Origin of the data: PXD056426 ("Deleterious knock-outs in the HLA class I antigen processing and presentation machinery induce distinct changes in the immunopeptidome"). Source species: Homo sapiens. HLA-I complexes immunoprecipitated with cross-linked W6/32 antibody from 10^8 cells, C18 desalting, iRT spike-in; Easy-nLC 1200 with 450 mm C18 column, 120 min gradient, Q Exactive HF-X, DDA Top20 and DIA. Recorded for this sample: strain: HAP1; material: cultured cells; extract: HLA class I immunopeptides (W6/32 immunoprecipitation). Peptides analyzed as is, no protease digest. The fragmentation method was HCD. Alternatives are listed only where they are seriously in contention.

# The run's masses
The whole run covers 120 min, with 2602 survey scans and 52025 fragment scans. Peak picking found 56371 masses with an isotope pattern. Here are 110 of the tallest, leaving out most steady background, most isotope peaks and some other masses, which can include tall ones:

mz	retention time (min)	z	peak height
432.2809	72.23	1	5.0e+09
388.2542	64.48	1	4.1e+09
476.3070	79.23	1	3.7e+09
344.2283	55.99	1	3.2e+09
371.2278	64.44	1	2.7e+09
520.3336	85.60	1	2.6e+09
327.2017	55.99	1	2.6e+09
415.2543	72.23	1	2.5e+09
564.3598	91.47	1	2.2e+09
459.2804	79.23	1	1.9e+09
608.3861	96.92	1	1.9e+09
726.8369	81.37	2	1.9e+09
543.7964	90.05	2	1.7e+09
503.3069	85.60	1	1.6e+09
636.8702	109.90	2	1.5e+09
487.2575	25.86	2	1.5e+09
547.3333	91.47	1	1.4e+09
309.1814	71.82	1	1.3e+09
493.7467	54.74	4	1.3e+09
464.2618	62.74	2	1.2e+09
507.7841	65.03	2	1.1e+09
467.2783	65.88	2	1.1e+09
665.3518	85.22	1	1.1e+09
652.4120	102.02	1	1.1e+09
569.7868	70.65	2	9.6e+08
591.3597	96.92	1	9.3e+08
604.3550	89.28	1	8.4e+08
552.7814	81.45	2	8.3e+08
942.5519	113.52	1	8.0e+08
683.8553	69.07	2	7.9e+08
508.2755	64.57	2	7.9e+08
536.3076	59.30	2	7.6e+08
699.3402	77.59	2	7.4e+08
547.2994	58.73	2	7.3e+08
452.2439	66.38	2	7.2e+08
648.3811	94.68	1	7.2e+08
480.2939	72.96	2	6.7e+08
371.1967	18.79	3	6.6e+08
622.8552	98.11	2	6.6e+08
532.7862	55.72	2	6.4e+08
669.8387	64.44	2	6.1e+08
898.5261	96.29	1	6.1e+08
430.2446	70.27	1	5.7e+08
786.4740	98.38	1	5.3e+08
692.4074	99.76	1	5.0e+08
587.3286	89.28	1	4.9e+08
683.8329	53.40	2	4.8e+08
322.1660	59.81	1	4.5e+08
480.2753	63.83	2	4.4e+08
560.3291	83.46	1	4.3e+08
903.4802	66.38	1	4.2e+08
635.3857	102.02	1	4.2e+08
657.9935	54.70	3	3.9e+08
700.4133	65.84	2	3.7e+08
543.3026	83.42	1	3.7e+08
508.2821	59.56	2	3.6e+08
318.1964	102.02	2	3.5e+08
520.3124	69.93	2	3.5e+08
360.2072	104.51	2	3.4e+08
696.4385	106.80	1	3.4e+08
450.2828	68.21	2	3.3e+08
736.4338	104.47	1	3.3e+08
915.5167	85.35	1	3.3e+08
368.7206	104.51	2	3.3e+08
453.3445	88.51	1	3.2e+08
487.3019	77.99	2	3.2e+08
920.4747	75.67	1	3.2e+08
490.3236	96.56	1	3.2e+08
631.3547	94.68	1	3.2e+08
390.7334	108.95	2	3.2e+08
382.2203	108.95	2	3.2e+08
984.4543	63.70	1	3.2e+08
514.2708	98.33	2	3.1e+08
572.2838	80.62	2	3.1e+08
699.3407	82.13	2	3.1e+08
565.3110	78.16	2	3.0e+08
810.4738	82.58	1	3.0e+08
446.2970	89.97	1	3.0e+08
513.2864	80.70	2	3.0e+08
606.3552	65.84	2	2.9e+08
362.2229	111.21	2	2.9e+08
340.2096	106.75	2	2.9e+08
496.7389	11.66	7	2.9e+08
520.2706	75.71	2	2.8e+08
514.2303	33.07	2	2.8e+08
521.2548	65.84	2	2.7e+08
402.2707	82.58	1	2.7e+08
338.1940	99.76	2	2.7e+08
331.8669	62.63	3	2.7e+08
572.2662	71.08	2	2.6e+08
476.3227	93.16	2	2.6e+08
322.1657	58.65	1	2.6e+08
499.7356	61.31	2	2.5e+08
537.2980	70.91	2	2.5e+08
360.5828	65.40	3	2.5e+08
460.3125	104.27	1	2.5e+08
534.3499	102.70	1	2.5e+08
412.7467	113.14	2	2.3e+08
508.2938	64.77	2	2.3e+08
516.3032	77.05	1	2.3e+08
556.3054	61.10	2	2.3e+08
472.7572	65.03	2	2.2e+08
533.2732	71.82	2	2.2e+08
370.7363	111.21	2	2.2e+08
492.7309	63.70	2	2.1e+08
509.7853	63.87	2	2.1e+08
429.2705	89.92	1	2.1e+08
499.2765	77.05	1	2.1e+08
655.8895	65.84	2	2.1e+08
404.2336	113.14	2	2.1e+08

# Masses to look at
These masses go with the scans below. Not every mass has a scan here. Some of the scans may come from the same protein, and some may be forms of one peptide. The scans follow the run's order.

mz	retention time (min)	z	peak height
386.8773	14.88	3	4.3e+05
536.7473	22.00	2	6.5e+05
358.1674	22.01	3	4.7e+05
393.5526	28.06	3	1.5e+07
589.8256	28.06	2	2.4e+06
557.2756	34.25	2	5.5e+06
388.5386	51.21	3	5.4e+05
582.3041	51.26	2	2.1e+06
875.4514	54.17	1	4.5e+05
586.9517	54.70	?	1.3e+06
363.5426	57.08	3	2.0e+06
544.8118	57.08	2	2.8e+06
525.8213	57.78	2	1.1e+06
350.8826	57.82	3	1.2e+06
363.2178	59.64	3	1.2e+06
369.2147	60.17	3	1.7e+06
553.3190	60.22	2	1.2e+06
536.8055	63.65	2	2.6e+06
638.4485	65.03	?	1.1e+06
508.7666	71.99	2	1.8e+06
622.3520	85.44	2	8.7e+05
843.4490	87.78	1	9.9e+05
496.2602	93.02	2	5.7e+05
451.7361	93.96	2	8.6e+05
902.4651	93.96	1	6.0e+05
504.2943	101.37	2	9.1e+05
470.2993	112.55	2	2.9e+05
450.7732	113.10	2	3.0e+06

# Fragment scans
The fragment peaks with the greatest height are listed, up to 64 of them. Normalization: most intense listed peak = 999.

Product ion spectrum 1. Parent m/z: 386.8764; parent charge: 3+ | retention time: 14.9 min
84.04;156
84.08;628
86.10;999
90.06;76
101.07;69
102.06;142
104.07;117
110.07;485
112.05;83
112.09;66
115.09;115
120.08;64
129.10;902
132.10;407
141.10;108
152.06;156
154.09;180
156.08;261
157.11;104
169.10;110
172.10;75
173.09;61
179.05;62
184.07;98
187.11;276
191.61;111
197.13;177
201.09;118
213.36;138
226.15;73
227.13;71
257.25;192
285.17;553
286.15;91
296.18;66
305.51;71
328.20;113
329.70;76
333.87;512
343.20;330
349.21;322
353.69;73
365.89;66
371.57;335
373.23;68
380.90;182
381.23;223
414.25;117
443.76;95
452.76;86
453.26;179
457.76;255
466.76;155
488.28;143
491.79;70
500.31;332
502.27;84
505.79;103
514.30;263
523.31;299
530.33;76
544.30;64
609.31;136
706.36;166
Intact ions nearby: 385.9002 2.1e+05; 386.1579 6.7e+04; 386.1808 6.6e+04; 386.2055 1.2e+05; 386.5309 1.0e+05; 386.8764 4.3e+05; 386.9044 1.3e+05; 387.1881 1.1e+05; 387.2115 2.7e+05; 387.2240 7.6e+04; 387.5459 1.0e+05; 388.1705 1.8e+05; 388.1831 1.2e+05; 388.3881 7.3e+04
Peptide candidates:
* RQPAPPREAH (prob. 0.99)
Identified fragments: 84.04 [imm. E-H2O] | 101.07 [imm. Q] | 102.06 [imm. E] | 110.07 [imm. H] | 112.09 [imm. R-NH3] | 156.08 [y1] | 191.61 [b3(2+)] | 227.13 [b4(2+)] | 285.17 [b2] | 353.69 [y6(2+)] | 453.26 [b4] | 466.76 [b8(2+)] | 502.27 [b9(2+)] | 609.31 [y5] | 706.36 [y6]

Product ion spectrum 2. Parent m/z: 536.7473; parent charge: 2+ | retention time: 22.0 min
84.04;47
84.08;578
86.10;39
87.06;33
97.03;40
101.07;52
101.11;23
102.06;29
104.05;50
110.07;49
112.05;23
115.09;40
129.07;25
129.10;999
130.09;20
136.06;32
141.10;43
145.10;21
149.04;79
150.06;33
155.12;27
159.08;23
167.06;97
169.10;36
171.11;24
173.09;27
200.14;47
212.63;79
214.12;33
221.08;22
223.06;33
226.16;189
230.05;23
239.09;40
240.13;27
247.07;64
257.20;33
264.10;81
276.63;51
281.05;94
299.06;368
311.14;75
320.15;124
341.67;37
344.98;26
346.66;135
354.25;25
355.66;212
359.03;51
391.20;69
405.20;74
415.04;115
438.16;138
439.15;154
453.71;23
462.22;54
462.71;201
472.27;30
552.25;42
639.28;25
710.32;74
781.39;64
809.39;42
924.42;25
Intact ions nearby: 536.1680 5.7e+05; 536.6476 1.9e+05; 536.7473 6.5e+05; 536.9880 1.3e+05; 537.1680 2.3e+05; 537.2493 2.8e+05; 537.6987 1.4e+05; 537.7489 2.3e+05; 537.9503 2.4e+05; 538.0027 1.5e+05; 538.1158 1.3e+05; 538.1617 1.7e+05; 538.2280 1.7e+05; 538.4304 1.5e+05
Peptide candidates:
* REEHSAVNM (prob. 0.99)
Identified fragments: 84.04 [imm. E-H2O] | 87.06 [imm. N] | 102.06 [imm. E] | 104.05 [imm. M] | 110.07 [imm. H] | 150.06 [y1] | 247.07 [y2-NH3] | 264.10 [y2] | 276.63 [b4(2+)] | 311.14 [b5-H2O(2+)] | 320.15 [b5(2+)] | 346.66 [b6-H2O(2+)] | 355.66 [b6(2+)] | 405.20 [b7(2+)] | 453.71 [b8-NH3(2+)] | 462.22 [b8(2+)] | 552.25 [b4] | 639.28 [b5] | 710.32 [b6] | 781.39 [a7] | 809.39 [b7]

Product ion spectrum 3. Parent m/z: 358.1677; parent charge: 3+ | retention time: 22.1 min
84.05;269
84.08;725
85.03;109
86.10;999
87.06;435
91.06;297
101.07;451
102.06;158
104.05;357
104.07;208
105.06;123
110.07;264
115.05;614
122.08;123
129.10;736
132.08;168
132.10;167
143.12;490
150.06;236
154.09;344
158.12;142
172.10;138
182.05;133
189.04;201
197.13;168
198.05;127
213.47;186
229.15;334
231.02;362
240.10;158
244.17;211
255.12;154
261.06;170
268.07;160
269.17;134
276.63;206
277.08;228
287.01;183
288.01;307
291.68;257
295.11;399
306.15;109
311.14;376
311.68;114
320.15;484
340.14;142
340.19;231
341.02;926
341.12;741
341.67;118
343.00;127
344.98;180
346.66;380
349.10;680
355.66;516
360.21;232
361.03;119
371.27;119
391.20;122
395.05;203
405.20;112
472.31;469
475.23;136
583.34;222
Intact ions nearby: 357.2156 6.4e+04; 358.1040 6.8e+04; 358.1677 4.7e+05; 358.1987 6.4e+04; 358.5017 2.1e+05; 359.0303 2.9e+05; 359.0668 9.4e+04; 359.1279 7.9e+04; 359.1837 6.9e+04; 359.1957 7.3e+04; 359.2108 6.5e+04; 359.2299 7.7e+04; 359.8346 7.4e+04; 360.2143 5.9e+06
Same neutral mass as scan 2, in a different charge state and at about the same time. The peaks in common include that scan's b4(2+), b5(2+), b6(2+), b7(2+) and y1.
Peptide candidates:
* REEHSAVNM (prob. 0.98)
Identified fragments: 84.05 [imm. E-H2O] | 87.06 [imm. N] | 102.06 [imm. E] | 104.05 [imm. M] | 110.07 [imm. H] | 150.06 [y1] | 276.63 [b4(2+)] | 311.14 [b5-H2O(2+)] | 320.15 [b5(2+)] | 346.66 [b6-H2O(2+)] | 355.66 [b6(2+)] | 405.20 [b7(2+)]

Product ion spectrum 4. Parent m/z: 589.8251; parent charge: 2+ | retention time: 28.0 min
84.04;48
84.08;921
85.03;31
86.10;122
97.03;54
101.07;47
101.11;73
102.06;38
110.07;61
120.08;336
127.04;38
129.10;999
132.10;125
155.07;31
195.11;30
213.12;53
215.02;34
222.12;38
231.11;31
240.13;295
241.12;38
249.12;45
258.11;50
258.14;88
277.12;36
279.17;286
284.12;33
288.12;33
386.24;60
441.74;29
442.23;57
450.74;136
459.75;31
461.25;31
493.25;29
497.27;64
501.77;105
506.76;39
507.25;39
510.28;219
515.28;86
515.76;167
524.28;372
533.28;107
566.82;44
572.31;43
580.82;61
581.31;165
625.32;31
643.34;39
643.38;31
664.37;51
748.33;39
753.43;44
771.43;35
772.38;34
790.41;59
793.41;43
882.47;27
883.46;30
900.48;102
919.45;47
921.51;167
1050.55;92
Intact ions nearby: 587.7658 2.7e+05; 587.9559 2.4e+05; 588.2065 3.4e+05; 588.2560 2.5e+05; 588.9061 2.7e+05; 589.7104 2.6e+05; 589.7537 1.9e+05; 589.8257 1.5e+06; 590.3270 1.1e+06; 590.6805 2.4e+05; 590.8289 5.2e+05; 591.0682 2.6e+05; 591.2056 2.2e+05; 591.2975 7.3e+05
Peptide candidates:
* KEKEKQEFL (prob. 0.99)
Identified fragments: 84.04 [imm. E-H2O] | 84.08 [imm. K-NH3] | 86.10 [imm. L/I] | 101.07 [imm. Q] | 101.11 [a1] | 102.06 [imm. E] | 120.08 [imm. F] | 132.10 [y1] | 240.13 [b2-H2O] | 241.12 [b2-NH3] | 249.12 [EF-CO internal] | 258.11 [QE internal] | 258.14 [b2] | 277.12 [EF internal] | 279.17 [y2] | 386.24 [b3] | 441.74 [b7-H2O(2+)] | 442.23 [b7-NH3(2+)] | 450.74 [b7(2+)] | 461.25 [y7(2+)] | 497.27 [b4-H2O] | 515.28 [b4] | 515.76 [b8-NH3(2+)] | 524.28 [b8(2+)] | 580.82 [precursor-H2O(2+)] | 581.31 [precursor-NH3(2+)] | 643.38 [b5] | 664.37 [y5] | 753.43 [b6-H2O] | 771.43 [b6] | 793.41 [y6] | 882.47 [b7-H2O] | 883.46 [b7-NH3] | 900.48 [b7] | 921.51 [y7] | 1050.55 [y8]

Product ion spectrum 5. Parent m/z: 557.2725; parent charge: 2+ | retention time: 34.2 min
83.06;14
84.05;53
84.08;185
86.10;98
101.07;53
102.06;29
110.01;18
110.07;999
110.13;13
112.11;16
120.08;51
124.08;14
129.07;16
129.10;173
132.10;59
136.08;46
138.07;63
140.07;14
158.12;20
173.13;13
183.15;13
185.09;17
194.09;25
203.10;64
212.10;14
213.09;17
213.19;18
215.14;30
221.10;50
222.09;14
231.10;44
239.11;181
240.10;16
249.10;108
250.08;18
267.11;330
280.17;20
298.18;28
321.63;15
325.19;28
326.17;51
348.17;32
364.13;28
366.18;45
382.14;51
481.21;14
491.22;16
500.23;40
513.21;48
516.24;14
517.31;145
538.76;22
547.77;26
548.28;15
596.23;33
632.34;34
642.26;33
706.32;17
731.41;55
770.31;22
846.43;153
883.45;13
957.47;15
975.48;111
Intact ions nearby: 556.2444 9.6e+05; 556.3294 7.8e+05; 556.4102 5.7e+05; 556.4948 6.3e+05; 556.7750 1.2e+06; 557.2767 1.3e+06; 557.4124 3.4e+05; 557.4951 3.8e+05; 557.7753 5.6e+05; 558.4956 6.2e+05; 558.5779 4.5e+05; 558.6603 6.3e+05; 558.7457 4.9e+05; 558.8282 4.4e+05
Peptide candidates:
* TETVNHHYL (prob. 0.55)
* another sequence or form (prob. 0.45)
Identified fragments: 84.05 [imm. E-H2O] | 86.10 [imm. L/I] | 102.06 [imm. E] | 110.07 [imm. H] | 132.10 [y1] | 136.08 [imm. Y] | 203.10 [a2] | 213.09 [b2-H2O] | 231.10 [b2] | 883.45 [y7]

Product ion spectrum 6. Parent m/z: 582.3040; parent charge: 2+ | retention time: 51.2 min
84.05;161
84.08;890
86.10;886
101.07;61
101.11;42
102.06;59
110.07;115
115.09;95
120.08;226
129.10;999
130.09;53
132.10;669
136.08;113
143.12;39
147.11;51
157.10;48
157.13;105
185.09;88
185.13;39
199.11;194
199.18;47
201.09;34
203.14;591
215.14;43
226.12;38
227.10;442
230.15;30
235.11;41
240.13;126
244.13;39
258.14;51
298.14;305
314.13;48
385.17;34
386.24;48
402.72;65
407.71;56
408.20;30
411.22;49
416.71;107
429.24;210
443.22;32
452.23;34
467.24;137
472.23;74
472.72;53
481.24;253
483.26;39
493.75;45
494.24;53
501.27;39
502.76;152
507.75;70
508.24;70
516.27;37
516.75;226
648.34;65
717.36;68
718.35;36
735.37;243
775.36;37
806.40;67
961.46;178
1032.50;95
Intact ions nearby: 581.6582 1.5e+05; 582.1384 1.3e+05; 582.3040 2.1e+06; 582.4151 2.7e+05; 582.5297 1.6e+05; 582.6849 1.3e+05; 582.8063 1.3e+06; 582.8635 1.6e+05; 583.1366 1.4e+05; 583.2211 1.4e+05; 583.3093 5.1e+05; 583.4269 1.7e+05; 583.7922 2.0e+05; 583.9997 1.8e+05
Peptide candidates:
* KEKDFSPEAL (prob. 0.99)
Identified fragments: 84.05 [imm. E-H2O] | 84.08 [imm. K-NH3] | 86.10 [imm. L/I] | 101.11 [a1] | 102.06 [imm. E] | 120.08 [imm. F] | 132.10 [y1] | 157.10 [SP-CO internal] | 185.09 [SP internal] | 185.13 [y2-H2O] | 199.11 [PE-CO internal] | 201.09 [EA internal] | 203.14 [y2] | 227.10 [PE internal] | 230.15 [a2] | 235.11 [FS internal] | 240.13 [b2-H2O] | 244.13 [KD internal] | 258.14 [b2] | 298.14 [PEA internal] | 314.13 [SPE internal] | 385.17 [SPEA internal] | 386.24 [b3] | 407.71 [b7-H2O(2+)] | 408.20 [b7-NH3(2+)] | 411.22 [y4-H2O] | 416.71 [b7(2+)] | 429.24 [y4] | 472.23 [b8-H2O(2+)] | 472.72 [b8-NH3(2+)] | 481.24 [b8(2+)] | 483.26 [b4-H2O] | 501.27 [b4] | 507.75 [b9-H2O(2+)] | 508.24 [b9-NH3(2+)] | 516.27 [y5] | 516.75 [b9(2+)] | 648.34 [b5] | 717.36 [b6-H2O] | 718.35 [b6-NH3] | 735.37 [b6] | 961.46 [b8] | 1032.50 [b9]

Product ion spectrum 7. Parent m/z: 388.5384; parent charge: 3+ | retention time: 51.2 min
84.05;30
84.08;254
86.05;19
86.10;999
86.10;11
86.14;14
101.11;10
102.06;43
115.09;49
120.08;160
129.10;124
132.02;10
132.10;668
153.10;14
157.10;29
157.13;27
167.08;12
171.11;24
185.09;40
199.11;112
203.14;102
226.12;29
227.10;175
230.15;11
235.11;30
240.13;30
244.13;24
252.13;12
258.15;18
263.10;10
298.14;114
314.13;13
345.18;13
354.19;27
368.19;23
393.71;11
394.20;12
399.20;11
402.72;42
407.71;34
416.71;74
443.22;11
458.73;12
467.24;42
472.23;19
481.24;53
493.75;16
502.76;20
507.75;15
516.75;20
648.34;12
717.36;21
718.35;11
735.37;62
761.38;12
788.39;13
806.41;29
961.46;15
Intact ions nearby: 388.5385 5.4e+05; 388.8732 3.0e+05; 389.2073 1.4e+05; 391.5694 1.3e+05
Same neutral mass as scan 6, in a different charge state and at about the same time. Shared peaks include that scan's b5, b6, b7(2+), b8, b8(2+), b9(2+), y1 and y2.
Peptide candidates:
* KEKDFSPEAL (prob. 0.99)
Identified fragments: 84.05 [imm. E-H2O] | 84.08 [imm. K-NH3] | 86.10 [imm. L/I] | 101.11 [a1] | 102.06 [imm. E] | 120.08 [imm. F] | 132.10 [y1] | 157.10 [SP-CO internal] | 167.08 [SP-H2O internal] | 185.09 [SP internal] | 199.11 [PE-CO internal] | 203.14 [y2] | 227.10 [PE internal] | 230.15 [a2] | 235.11 [FS internal] | 240.13 [b2-H2O] | 244.13 [KD internal] | 258.15 [b2] | 263.10 [DF internal] | 298.14 [PEA internal] | 314.13 [SPE internal] | 368.19 [b6(2+)] | 407.71 [b7-H2O(2+)] | 416.71 [b7(2+)] | 472.23 [b8-H2O(2+)] | 481.24 [b8(2+)] | 507.75 [b9-H2O(2+)] | 516.75 [b9(2+)] | 648.34 [b5] | 717.36 [b6-H2O] | 735.37 [b6] | 961.46 [b8]

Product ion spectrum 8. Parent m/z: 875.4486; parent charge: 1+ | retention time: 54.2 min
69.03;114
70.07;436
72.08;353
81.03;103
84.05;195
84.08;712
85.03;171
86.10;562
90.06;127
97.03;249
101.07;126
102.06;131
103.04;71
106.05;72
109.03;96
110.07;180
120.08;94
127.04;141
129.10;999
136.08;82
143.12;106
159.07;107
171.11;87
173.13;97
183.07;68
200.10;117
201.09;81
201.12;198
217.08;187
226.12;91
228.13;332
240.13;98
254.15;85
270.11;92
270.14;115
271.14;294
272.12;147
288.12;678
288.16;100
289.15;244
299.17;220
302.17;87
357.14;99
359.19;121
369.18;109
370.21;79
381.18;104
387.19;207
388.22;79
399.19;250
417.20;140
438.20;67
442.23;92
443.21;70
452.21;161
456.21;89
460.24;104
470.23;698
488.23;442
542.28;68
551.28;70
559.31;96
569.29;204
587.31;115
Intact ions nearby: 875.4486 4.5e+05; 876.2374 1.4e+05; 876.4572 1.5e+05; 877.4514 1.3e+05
Peptide candidates:
* SLSEAVQAA (prob. 0.98)
Identified fragments: 72.08 [imm. V] | 84.05 [imm. E-H2O] | 86.10 [imm. L/I] | 90.06 [y1] | 101.07 [imm. Q] | 102.06 [imm. E] | 173.13 [a2] | 201.12 [b2] | 270.11 [SEA-H2O internal] | 271.14 [y3-H2O] | 288.12 [SEA internal] | 288.16 [b3] | 289.15 [y3] | 299.17 [AVQ internal] | 370.21 [y4-H2O] | 387.19 [SEAV internal] | 388.22 [y4] | 399.19 [b4-H2O] | 417.20 [b4] | 442.23 [y5-NH3] | 460.24 [a5] | 470.23 [b5-H2O] | 488.23 [b5] | 559.31 [a6] | 569.29 [b6-H2O] | 587.31 [b6]

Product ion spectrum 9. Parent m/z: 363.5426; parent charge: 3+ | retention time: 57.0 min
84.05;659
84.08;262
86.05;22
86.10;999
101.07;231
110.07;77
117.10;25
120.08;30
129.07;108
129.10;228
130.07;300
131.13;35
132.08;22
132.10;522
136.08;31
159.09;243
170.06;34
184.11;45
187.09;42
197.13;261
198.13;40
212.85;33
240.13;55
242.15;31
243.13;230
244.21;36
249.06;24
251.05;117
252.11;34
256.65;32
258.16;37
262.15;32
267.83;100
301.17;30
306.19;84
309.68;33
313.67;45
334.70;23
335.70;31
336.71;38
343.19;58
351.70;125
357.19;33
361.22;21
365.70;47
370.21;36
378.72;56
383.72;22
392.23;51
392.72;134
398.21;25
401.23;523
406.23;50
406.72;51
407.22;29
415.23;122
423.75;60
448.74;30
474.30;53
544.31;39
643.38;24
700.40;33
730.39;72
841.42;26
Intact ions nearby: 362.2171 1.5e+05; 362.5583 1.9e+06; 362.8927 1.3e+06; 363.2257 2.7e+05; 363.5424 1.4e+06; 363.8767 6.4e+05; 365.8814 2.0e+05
Peptide candidates:
* KEKGTWVQL (prob. 0.99)
Identified fragments: 84.05 [imm. E-H2O] | 84.08 [imm. K-NH3] | 86.10 [imm. L/I] | 101.07 [imm. Q] | 132.10 [y1] | 159.09 [imm. W] | 240.13 [b2-H2O] | 242.15 [y2-H2O] | 243.13 [y2-NH3] | 357.19 [b6-NH3(2+)] | 365.70 [b6(2+)] | 406.23 [b7-H2O(2+)] | 406.72 [b7-NH3(2+)] | 415.23 [b7(2+)] | 544.31 [b5] | 730.39 [b6]

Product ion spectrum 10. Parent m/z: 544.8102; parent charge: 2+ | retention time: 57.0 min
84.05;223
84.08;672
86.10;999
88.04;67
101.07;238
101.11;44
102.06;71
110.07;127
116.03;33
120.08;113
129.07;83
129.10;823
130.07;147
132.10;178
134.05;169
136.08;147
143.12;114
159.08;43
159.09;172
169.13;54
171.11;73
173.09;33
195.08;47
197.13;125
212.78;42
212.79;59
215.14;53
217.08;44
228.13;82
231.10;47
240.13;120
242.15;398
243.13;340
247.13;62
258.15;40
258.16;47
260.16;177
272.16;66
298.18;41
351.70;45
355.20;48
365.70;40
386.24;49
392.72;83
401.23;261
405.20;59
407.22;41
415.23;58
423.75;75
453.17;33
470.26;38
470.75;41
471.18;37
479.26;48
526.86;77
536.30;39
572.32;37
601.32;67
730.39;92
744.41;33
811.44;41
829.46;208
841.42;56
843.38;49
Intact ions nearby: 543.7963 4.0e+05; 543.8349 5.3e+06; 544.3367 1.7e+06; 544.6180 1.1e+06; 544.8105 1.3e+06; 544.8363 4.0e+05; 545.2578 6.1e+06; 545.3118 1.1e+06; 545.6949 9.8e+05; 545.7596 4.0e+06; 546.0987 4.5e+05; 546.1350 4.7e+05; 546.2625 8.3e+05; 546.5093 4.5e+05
Same neutral mass as scan 9, in a different charge state and at about the same time. Shared peaks include that scan's b6, b6(2+), b7(2+) and y1.
Peptide candidates:
* KEKGTWVQL (prob. 0.99)
Identified fragments: 84.05 [imm. E-H2O] | 84.08 [imm. K-NH3] | 86.10 [imm. L/I] | 101.07 [imm. Q] | 101.11 [a1] | 102.06 [imm. E] | 132.10 [y1] | 159.09 [imm. W] | 240.13 [b2-H2O] | 242.15 [y2-H2O] | 243.13 [y2-NH3] | 258.15 [b2] | 260.16 [y2] | 365.70 [b6(2+)] | 386.24 [b3] | 415.23 [b7(2+)] | 470.26 [b8-H2O(2+)] | 470.75 [b8-NH3(2+)] | 479.26 [b8(2+)] | 536.30 [precursor-NH3(2+)] | 730.39 [b6] | 811.44 [b7-H2O] | 829.46 [b7]

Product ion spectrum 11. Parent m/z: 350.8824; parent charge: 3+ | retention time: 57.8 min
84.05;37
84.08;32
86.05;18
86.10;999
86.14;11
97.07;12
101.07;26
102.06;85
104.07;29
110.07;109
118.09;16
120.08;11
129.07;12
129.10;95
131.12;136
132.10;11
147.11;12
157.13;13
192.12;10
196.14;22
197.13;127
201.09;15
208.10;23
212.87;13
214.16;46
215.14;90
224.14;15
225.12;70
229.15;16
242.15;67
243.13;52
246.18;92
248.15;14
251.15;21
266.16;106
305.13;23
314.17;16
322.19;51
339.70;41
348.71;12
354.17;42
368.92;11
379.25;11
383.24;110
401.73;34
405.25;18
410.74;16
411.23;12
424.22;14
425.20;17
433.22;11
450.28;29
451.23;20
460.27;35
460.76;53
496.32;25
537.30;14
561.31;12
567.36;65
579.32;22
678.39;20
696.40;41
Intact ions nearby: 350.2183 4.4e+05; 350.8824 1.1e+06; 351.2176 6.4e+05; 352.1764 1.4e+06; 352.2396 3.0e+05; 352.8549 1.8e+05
Peptide candidates:
* LQLEAIHKV (prob. 0.99)
Identified fragments: 84.05 [imm. E-H2O] | 84.08 [imm. K-NH3] | 86.10 [imm. L/I] | 101.07 [imm. Q] | 102.06 [imm. E] | 110.07 [imm. H] | 118.09 [y1] | 192.12 [y3(2+)] | 201.09 [EA internal] | 214.16 [a2] | 215.14 [LE-CO internal] | 224.14 [b2-H2O] | 225.12 [b2-NH3] | 229.15 [y2-NH3] | 242.15 [b2] | 243.13 [LE internal] | 246.18 [y2] | 251.15 [IH internal] | 266.16 [HK internal] | 314.17 [LEA internal] | 322.19 [AIH internal] | 339.70 [y6-H2O(2+)] | 348.71 [y6(2+)] | 379.25 [IHK internal] | 383.24 [y3] | 405.25 [y7(2+)] | 450.28 [AIHK internal] | 451.23 [EAIH internal] | 460.27 [y8-H2O(2+)] | 460.76 [y8-NH3(2+)] | 496.32 [y4] | 537.30 [b5-H2O] | 567.36 [y5] | 678.39 [y6-H2O] | 696.40 [y6]

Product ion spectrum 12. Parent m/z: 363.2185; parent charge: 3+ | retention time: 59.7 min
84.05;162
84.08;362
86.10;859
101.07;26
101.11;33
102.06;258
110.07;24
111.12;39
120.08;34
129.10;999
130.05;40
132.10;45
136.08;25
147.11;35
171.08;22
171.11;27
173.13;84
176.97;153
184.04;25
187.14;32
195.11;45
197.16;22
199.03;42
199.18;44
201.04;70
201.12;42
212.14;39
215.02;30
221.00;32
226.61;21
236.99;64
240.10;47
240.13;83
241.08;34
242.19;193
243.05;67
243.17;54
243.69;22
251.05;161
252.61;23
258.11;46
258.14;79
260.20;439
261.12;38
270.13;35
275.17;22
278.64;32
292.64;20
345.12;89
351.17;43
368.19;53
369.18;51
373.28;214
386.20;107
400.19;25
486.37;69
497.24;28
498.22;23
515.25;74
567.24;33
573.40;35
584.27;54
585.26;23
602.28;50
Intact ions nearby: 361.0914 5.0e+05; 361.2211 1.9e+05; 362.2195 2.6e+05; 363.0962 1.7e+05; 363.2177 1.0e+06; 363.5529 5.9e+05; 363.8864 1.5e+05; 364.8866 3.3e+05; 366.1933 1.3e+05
Peptide candidates:
* KEQESLIKL (prob. 0.99)
Identified fragments: 84.05 [imm. E-H2O] | 84.08 [imm. K-NH3] | 86.10 [imm. L/I] | 101.07 [imm. Q] | 101.11 [a1] | 102.06 [imm. E] | 132.10 [y1] | 173.13 [SL-CO internal] | 187.14 [y3(2+)] | 201.12 [SL internal] | 240.10 [EQ-H2O internal] | 240.13 [b2-H2O] | 242.19 [y2-H2O] | 243.17 [y2-NH3] | 243.69 [y4(2+)] | 258.11 [EQ internal] | 258.14 [b2] | 260.20 [y2] | 292.64 [b5-H2O(2+)] | 368.19 [b3-H2O] | 369.18 [b3-NH3] | 373.28 [y3] | 386.20 [b3] | 486.37 [y4] | 497.24 [b4-H2O] | 498.22 [b4-NH3] | 515.25 [b4] | 573.40 [y5] | 584.27 [b5-H2O] | 585.26 [b5-NH3] | 602.28 [b5]

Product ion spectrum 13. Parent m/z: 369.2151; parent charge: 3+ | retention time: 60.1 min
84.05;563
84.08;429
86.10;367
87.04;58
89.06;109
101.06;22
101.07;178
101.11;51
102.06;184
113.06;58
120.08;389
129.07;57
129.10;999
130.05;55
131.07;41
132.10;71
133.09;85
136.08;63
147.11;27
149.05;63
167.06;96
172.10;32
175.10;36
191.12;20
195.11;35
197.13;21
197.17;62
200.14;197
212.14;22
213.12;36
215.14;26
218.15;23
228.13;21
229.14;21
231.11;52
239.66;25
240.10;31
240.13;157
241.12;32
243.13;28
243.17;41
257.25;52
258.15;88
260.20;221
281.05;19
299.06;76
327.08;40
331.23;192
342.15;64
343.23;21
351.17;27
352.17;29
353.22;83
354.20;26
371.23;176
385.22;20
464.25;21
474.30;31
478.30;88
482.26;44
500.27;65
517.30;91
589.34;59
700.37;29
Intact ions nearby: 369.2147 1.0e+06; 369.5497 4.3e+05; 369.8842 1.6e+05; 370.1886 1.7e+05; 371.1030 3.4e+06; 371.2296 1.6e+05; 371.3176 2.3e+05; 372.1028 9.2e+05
Peptide candidates:
* KELEQFAKL (prob. 0.99)
Identified fragments: 84.05 [imm. E-H2O] | 84.08 [imm. K-NH3] | 86.10 [imm. L/I] | 101.07 [imm. Q] | 101.11 [a1] | 102.06 [imm. E] | 120.08 [imm. F] | 132.10 [y1] | 239.66 [y4(2+)] | 240.13 [b2-H2O] | 241.12 [b2-NH3] | 243.17 [y2-NH3] | 258.15 [b2] | 260.20 [y2] | 331.23 [y3] | 343.23 [a3] | 353.22 [b3-H2O] | 354.20 [b3-NH3] | 371.23 [b3] | 478.30 [y4] | 482.26 [b4-H2O] | 500.27 [b4] | 589.34 [y5-NH3]

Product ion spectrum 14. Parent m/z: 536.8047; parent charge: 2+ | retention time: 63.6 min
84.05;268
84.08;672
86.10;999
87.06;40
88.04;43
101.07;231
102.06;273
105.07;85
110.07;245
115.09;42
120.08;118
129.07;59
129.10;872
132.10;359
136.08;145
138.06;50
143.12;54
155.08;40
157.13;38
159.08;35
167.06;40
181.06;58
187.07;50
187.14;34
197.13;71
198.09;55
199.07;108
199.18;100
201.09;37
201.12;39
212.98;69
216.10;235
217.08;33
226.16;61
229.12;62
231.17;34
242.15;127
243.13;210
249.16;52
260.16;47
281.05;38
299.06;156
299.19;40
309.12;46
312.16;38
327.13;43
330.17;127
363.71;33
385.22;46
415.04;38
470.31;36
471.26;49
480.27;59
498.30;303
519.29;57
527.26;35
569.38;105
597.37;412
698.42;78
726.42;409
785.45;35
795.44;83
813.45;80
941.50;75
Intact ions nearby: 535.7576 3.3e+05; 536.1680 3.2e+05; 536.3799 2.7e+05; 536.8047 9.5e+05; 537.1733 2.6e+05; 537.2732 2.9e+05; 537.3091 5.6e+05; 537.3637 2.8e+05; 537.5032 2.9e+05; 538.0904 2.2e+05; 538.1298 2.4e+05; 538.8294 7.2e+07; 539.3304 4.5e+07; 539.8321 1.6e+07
Peptide candidates:
* REVLVESQL (prob. 0.99)
Identified fragments: 84.05 [imm. E-H2O] | 86.10 [imm. L/I] | 101.07 [imm. Q] | 102.06 [imm. E] | 132.10 [y1] | 242.15 [y2-H2O] | 243.13 [y2-NH3] | 260.16 [y2] | 299.19 [b5(2+)] | 330.17 [y3-NH3] | 363.71 [b6(2+)] | 385.22 [b3] | 470.31 [a4] | 498.30 [b4] | 569.38 [a5] | 597.37 [b5] | 698.42 [a6] | 726.42 [b6] | 785.45 [a7] | 795.44 [b7-H2O] | 813.45 [b7] | 941.50 [b8]

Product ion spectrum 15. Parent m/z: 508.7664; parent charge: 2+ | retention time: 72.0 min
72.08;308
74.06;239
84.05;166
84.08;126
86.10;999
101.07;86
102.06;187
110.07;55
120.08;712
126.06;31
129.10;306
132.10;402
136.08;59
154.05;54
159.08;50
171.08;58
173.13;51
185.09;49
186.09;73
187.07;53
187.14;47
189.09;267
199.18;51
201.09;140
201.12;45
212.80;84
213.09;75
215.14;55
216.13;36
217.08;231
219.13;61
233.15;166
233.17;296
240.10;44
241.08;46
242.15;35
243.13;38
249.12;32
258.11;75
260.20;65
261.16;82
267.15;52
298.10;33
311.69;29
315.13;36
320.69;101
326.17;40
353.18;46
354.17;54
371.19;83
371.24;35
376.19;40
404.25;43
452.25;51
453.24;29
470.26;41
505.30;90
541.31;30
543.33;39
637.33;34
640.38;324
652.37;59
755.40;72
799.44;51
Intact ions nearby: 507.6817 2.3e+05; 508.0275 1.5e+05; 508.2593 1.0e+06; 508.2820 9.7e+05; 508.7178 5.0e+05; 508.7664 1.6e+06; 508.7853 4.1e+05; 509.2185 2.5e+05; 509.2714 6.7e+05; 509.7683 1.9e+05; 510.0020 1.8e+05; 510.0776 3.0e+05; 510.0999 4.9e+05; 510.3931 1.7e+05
Peptide candidates:
* QELVGQETL (prob. 0.99)
Identified fragments: 72.08 [imm. V] | 74.06 [imm. T] | 84.05 [imm. E-H2O] | 86.10 [imm. L/I] | 101.07 [a1] | 102.06 [imm. E] | 132.10 [y1] | 215.14 [y2-H2O] | 233.15 [y2] | 240.10 [b2-H2O] | 241.08 [b2-NH3] | 258.11 [b2] | 315.13 [GQE internal] | 353.18 [b3-H2O] | 354.17 [b3-NH3] | 371.19 [b3] | 452.25 [b4-H2O] | 453.24 [b4-NH3] | 470.26 [b4] | 637.33 [b6-H2O]

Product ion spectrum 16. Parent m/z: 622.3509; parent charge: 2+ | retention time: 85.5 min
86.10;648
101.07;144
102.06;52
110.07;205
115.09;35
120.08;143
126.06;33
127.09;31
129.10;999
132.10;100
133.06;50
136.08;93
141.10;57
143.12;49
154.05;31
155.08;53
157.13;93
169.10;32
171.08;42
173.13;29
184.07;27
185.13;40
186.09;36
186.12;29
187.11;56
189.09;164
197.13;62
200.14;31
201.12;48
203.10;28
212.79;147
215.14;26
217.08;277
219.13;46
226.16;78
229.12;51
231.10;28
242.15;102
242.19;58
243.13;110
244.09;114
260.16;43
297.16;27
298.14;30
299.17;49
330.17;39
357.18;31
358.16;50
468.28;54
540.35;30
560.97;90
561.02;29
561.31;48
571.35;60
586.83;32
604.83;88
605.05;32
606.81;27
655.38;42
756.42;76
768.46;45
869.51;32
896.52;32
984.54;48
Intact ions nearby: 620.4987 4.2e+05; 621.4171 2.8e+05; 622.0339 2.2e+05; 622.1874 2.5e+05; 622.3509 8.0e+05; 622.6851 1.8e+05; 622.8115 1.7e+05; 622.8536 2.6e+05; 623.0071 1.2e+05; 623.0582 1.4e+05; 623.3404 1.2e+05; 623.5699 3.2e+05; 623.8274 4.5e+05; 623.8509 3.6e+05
Peptide candidates:
* SELKIGQIDQL (prob. 0.99)
Identified fragments: 86.10 [imm. L/I] | 101.07 [imm. Q] | 102.06 [imm. E] | 132.10 [y1] | 189.09 [a2] | 217.08 [b2] | 242.15 [y2-H2O] | 243.13 [y2-NH3] | 260.16 [y2] | 299.17 [IGQ internal] | 330.17 [b3] | 357.18 [y3-H2O] | 358.16 [y3-NH3] | 571.35 [b5] | 756.42 [b7] | 869.51 [b8] | 896.52 [y8-H2O] | 984.54 [b9]

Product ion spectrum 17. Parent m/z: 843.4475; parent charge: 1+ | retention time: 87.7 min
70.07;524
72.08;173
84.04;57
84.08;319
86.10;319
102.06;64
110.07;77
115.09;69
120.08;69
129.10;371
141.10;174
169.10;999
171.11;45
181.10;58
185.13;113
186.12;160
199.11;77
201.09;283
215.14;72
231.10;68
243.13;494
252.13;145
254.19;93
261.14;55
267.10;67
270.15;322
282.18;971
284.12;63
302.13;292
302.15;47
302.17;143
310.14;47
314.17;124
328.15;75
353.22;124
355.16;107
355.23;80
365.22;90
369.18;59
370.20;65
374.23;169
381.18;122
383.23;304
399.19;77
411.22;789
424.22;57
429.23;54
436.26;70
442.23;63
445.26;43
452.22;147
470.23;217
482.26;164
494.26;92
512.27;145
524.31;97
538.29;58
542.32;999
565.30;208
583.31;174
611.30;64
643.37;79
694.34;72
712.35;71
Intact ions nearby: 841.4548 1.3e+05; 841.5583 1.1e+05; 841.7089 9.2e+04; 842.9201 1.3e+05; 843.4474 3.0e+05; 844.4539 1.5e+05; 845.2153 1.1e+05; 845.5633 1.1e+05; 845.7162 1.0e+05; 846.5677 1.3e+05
Peptide candidates:
* AETPALEL (prob. 0.99)
Identified fragments: 70.07 [imm. P] | 84.04 [imm. E-H2O] | 86.10 [imm. L/I] | 102.06 [imm. E] | 201.09 [b2] | 243.13 [y2-H2O] | 252.13 [TPA-H2O internal] | 261.14 [y2] | 270.15 [TPA internal] | 282.18 [PAL internal] | 302.13 [b3] | 310.14 [ETP-H2O internal] | 314.17 [ALE internal] | 328.15 [ETP internal] | 374.23 [y3] | 381.18 [b4-H2O] | 383.23 [TPAL internal] | 399.19 [b4] | 411.22 [PALE internal] | 442.23 [a5] | 445.26 [y4] | 452.22 [b5-H2O] | 470.23 [b5] | 524.31 [y5-H2O] | 542.32 [y5] | 565.30 [b6-H2O] | 583.31 [b6] | 643.37 [y6] | 694.34 [b7-H2O] | 712.35 [b7]

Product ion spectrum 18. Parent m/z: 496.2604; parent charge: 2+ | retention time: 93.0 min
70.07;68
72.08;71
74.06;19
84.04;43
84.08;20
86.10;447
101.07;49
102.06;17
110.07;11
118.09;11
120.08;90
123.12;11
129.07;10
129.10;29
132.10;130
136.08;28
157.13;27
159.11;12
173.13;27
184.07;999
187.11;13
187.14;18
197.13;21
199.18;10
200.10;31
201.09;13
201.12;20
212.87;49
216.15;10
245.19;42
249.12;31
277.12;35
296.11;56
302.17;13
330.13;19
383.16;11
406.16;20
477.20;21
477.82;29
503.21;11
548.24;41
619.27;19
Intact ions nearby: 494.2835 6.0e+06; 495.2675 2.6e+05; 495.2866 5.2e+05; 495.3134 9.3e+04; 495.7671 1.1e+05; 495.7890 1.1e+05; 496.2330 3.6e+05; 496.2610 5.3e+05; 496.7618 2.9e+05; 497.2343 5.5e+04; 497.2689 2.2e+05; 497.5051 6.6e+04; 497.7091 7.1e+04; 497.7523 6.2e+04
Peptide candidates:
* FEEAAAQLL (prob. 0.99)
Identified fragments: 84.04 [imm. E-H2O] | 86.10 [imm. L/I] | 101.07 [imm. Q] | 102.06 [imm. E] | 120.08 [imm. F] | 132.10 [y1] | 245.19 [y2] | 249.12 [a2] | 277.12 [b2] | 330.13 [EEA internal] | 406.16 [b3] | 477.20 [b4] | 548.24 [b5] | 619.27 [b6]

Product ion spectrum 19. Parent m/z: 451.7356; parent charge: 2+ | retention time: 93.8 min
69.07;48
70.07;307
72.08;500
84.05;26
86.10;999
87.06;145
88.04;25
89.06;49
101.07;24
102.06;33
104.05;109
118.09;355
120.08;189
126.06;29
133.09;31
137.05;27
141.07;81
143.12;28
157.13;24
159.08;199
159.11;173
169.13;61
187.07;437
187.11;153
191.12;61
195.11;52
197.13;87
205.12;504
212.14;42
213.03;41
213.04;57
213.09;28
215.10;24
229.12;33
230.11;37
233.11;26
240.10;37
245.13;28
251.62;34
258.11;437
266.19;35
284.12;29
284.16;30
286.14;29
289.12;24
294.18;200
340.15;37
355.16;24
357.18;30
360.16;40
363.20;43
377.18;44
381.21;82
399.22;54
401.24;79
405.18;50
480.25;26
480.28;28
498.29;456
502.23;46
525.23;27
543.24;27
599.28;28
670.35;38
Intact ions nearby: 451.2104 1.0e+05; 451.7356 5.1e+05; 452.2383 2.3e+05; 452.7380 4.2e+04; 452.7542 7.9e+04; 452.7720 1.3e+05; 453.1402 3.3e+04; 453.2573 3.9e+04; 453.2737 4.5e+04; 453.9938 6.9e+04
Peptide candidates:
* GEAFPPVSV (prob. 0.99)
Identified fragments: 70.07 [imm. P] | 72.08 [imm. V] | 84.05 [imm. E-H2O] | 102.06 [imm. E] | 118.09 [y1] | 120.08 [imm. F] | 159.08 [a2] | 169.13 [PV-CO internal] | 187.07 [b2] | 187.11 [y2-H2O] | 195.11 [PP internal] | 197.13 [PV internal] | 205.12 [y2] | 230.11 [a3] | 240.10 [b3-H2O] | 245.13 [FP internal] | 258.11 [b3] | 284.16 [PVS internal] | 294.18 [PPV internal] | 377.18 [a4] | 381.21 [PPVS internal] | 401.24 [y4] | 405.18 [b4] | 480.28 [y5-H2O] | 498.29 [y5] | 502.23 [b5] | 599.28 [b6]

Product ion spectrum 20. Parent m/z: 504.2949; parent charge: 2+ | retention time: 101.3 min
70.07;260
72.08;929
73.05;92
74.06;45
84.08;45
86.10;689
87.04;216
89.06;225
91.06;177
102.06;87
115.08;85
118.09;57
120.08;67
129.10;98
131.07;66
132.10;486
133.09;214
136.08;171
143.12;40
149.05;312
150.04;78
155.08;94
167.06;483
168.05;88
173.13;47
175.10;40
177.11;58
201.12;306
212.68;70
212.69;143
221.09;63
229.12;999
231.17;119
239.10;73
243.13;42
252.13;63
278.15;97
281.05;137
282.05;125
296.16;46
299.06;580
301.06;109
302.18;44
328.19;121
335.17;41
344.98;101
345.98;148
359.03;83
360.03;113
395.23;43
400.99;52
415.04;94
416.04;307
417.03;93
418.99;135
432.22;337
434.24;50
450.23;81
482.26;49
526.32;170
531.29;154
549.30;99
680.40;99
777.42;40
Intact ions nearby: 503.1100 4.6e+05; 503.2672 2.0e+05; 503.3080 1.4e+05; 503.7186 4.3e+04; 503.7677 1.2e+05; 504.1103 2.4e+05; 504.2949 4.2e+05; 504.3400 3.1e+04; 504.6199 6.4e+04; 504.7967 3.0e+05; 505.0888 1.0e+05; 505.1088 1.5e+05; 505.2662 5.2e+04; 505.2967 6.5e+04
Peptide candidates:
* VEVPGPPTVL (prob. 0.99)
Identified fragments: 70.07 [imm. P] | 72.08 [imm. V] | 74.06 [imm. T] | 86.10 [imm. L/I] | 102.06 [imm. E] | 132.10 [y1] | 201.12 [a2] | 229.12 [b2] | 231.17 [y2] | 252.13 [PGP internal] | 278.15 [PPT-H2O internal] | 296.16 [PPT internal] | 328.19 [b3] | 395.23 [PPTV internal] | 450.23 [PGPPT internal] | 482.26 [b5] | 526.32 [y5] | 549.30 [PGPPTV internal] | 680.40 [y7] | 777.42 [b8]

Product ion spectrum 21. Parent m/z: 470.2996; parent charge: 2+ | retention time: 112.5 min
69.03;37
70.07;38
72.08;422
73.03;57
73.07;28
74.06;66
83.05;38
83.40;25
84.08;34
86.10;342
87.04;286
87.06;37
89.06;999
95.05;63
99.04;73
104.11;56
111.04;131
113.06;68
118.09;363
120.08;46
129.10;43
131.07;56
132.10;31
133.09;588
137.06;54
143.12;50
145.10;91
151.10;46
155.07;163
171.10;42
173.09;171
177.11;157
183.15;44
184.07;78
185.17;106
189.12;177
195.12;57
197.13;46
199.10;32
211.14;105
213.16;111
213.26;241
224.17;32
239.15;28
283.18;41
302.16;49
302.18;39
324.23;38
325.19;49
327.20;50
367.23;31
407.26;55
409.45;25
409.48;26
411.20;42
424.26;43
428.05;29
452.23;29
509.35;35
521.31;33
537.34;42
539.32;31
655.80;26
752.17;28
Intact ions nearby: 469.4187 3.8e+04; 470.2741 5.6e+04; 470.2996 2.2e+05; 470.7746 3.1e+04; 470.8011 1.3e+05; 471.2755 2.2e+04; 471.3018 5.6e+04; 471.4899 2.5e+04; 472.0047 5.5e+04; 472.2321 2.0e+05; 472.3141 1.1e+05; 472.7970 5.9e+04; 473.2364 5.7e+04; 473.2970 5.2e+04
Peptide candidates:
* VLNPLITAV (prob. 0.90)
Identified fragments: 70.07 [imm. P] | 72.08 [imm. V] | 74.06 [imm. T] | 86.10 [imm. L/I] | 87.06 [imm. N] | 118.09 [y1] | 185.17 [a2] | 189.12 [y2] | 213.16 [b2] | 324.23 [PLI internal] | 325.19 [LNP internal] | 327.20 [b3] | 424.26 [b4] | 509.35 [a5] | 537.34 [b5]

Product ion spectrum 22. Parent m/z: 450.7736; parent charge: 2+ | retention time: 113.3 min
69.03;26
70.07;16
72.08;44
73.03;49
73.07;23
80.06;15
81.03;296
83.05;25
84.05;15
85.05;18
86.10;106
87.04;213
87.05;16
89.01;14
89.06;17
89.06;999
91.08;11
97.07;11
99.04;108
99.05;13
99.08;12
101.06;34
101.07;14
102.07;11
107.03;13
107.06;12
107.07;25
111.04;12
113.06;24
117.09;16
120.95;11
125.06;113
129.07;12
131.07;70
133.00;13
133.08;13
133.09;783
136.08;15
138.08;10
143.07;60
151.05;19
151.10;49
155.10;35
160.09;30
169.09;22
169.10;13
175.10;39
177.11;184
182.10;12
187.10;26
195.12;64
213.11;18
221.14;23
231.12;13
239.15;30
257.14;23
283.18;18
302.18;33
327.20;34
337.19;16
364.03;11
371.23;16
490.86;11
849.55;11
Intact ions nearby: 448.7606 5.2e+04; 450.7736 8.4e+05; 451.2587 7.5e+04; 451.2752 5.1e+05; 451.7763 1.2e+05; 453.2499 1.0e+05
Peptide candidates: no peptide assigned

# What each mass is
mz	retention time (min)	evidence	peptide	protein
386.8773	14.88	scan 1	RQPAPPREAH	RPL21
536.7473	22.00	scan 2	REEHSAVNM	POLR1B
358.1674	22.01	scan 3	REEHSAVNM	POLR1B
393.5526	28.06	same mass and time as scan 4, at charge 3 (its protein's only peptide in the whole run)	KEKEKQEFL	WDR45B (rests on one peptide)
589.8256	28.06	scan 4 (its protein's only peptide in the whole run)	KEKEKQEFL	WDR45B (rests on one peptide)
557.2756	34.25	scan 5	TETVNHHYL (uncertain)	GTF3C2, if the peptide is right
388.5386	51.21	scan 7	KEKDFSPEAL	EIF3H
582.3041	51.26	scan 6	KEKDFSPEAL	EIF3H
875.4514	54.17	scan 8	SLSEAVQAA	APBB1
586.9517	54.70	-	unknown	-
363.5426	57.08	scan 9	KEKGTWVQL	RPL21
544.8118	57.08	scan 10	KEKGTWVQL	RPL21
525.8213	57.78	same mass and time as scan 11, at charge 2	LQLEAIHKV	GTF3C2
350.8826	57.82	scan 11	LQLEAIHKV	GTF3C2
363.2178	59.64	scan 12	KEQESLIKL	VPS13D
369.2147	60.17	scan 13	KELEQFAKL	POU5F1 (or a close relative)
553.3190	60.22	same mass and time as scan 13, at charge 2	KELEQFAKL	POU5F1 (or a close relative)
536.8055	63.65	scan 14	REVLVESQL	VPS13D
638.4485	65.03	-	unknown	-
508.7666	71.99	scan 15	QELVGQETL	NELFB
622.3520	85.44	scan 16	SELKIGQIDQL	YME1L1
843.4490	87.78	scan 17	AETPALEL	NELFB
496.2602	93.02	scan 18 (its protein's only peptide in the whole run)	FEEAAAQLL	GTF3C4 (rests on one peptide)
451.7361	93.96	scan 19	GEAFPPVSV	POU5F1
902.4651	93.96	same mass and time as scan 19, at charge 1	GEAFPPVSV	POU5F1
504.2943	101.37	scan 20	VEVPGPPTVL	BBS7
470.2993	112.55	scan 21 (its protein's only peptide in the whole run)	VLNPLITAV	FAM114A2 (rests on one peptide)
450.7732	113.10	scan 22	unknown	-

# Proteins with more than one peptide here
- Scans 1, 9 and 10: 2 peptides of Large ribosomal subunit protein eL21 (RPL21, P46778). These scans cover residues 120-128 and 130-139 of its 160 residues.
- Scans 12 and 14: 2 peptides of Intermembrane lipid transfer protein VPS13D (VPS13D, Q5THJ4). These scans cover residues 946-954 and 1074-1082 of its 4388 residues.
- Scans 13 and 19: 2 peptides of POU domain, class 5, transcription factor 1 (POU5F1, Q01860). These scans cover residues 144-152 and 342-350 of its 360 residues. 1 of the peptides could also come from a close relative.
- Scans 15 and 17: 2 peptides of Negative elongation factor B (NELFB, Q8WX92). These scans cover residues 323-331 and 562-569 of its 580 residues.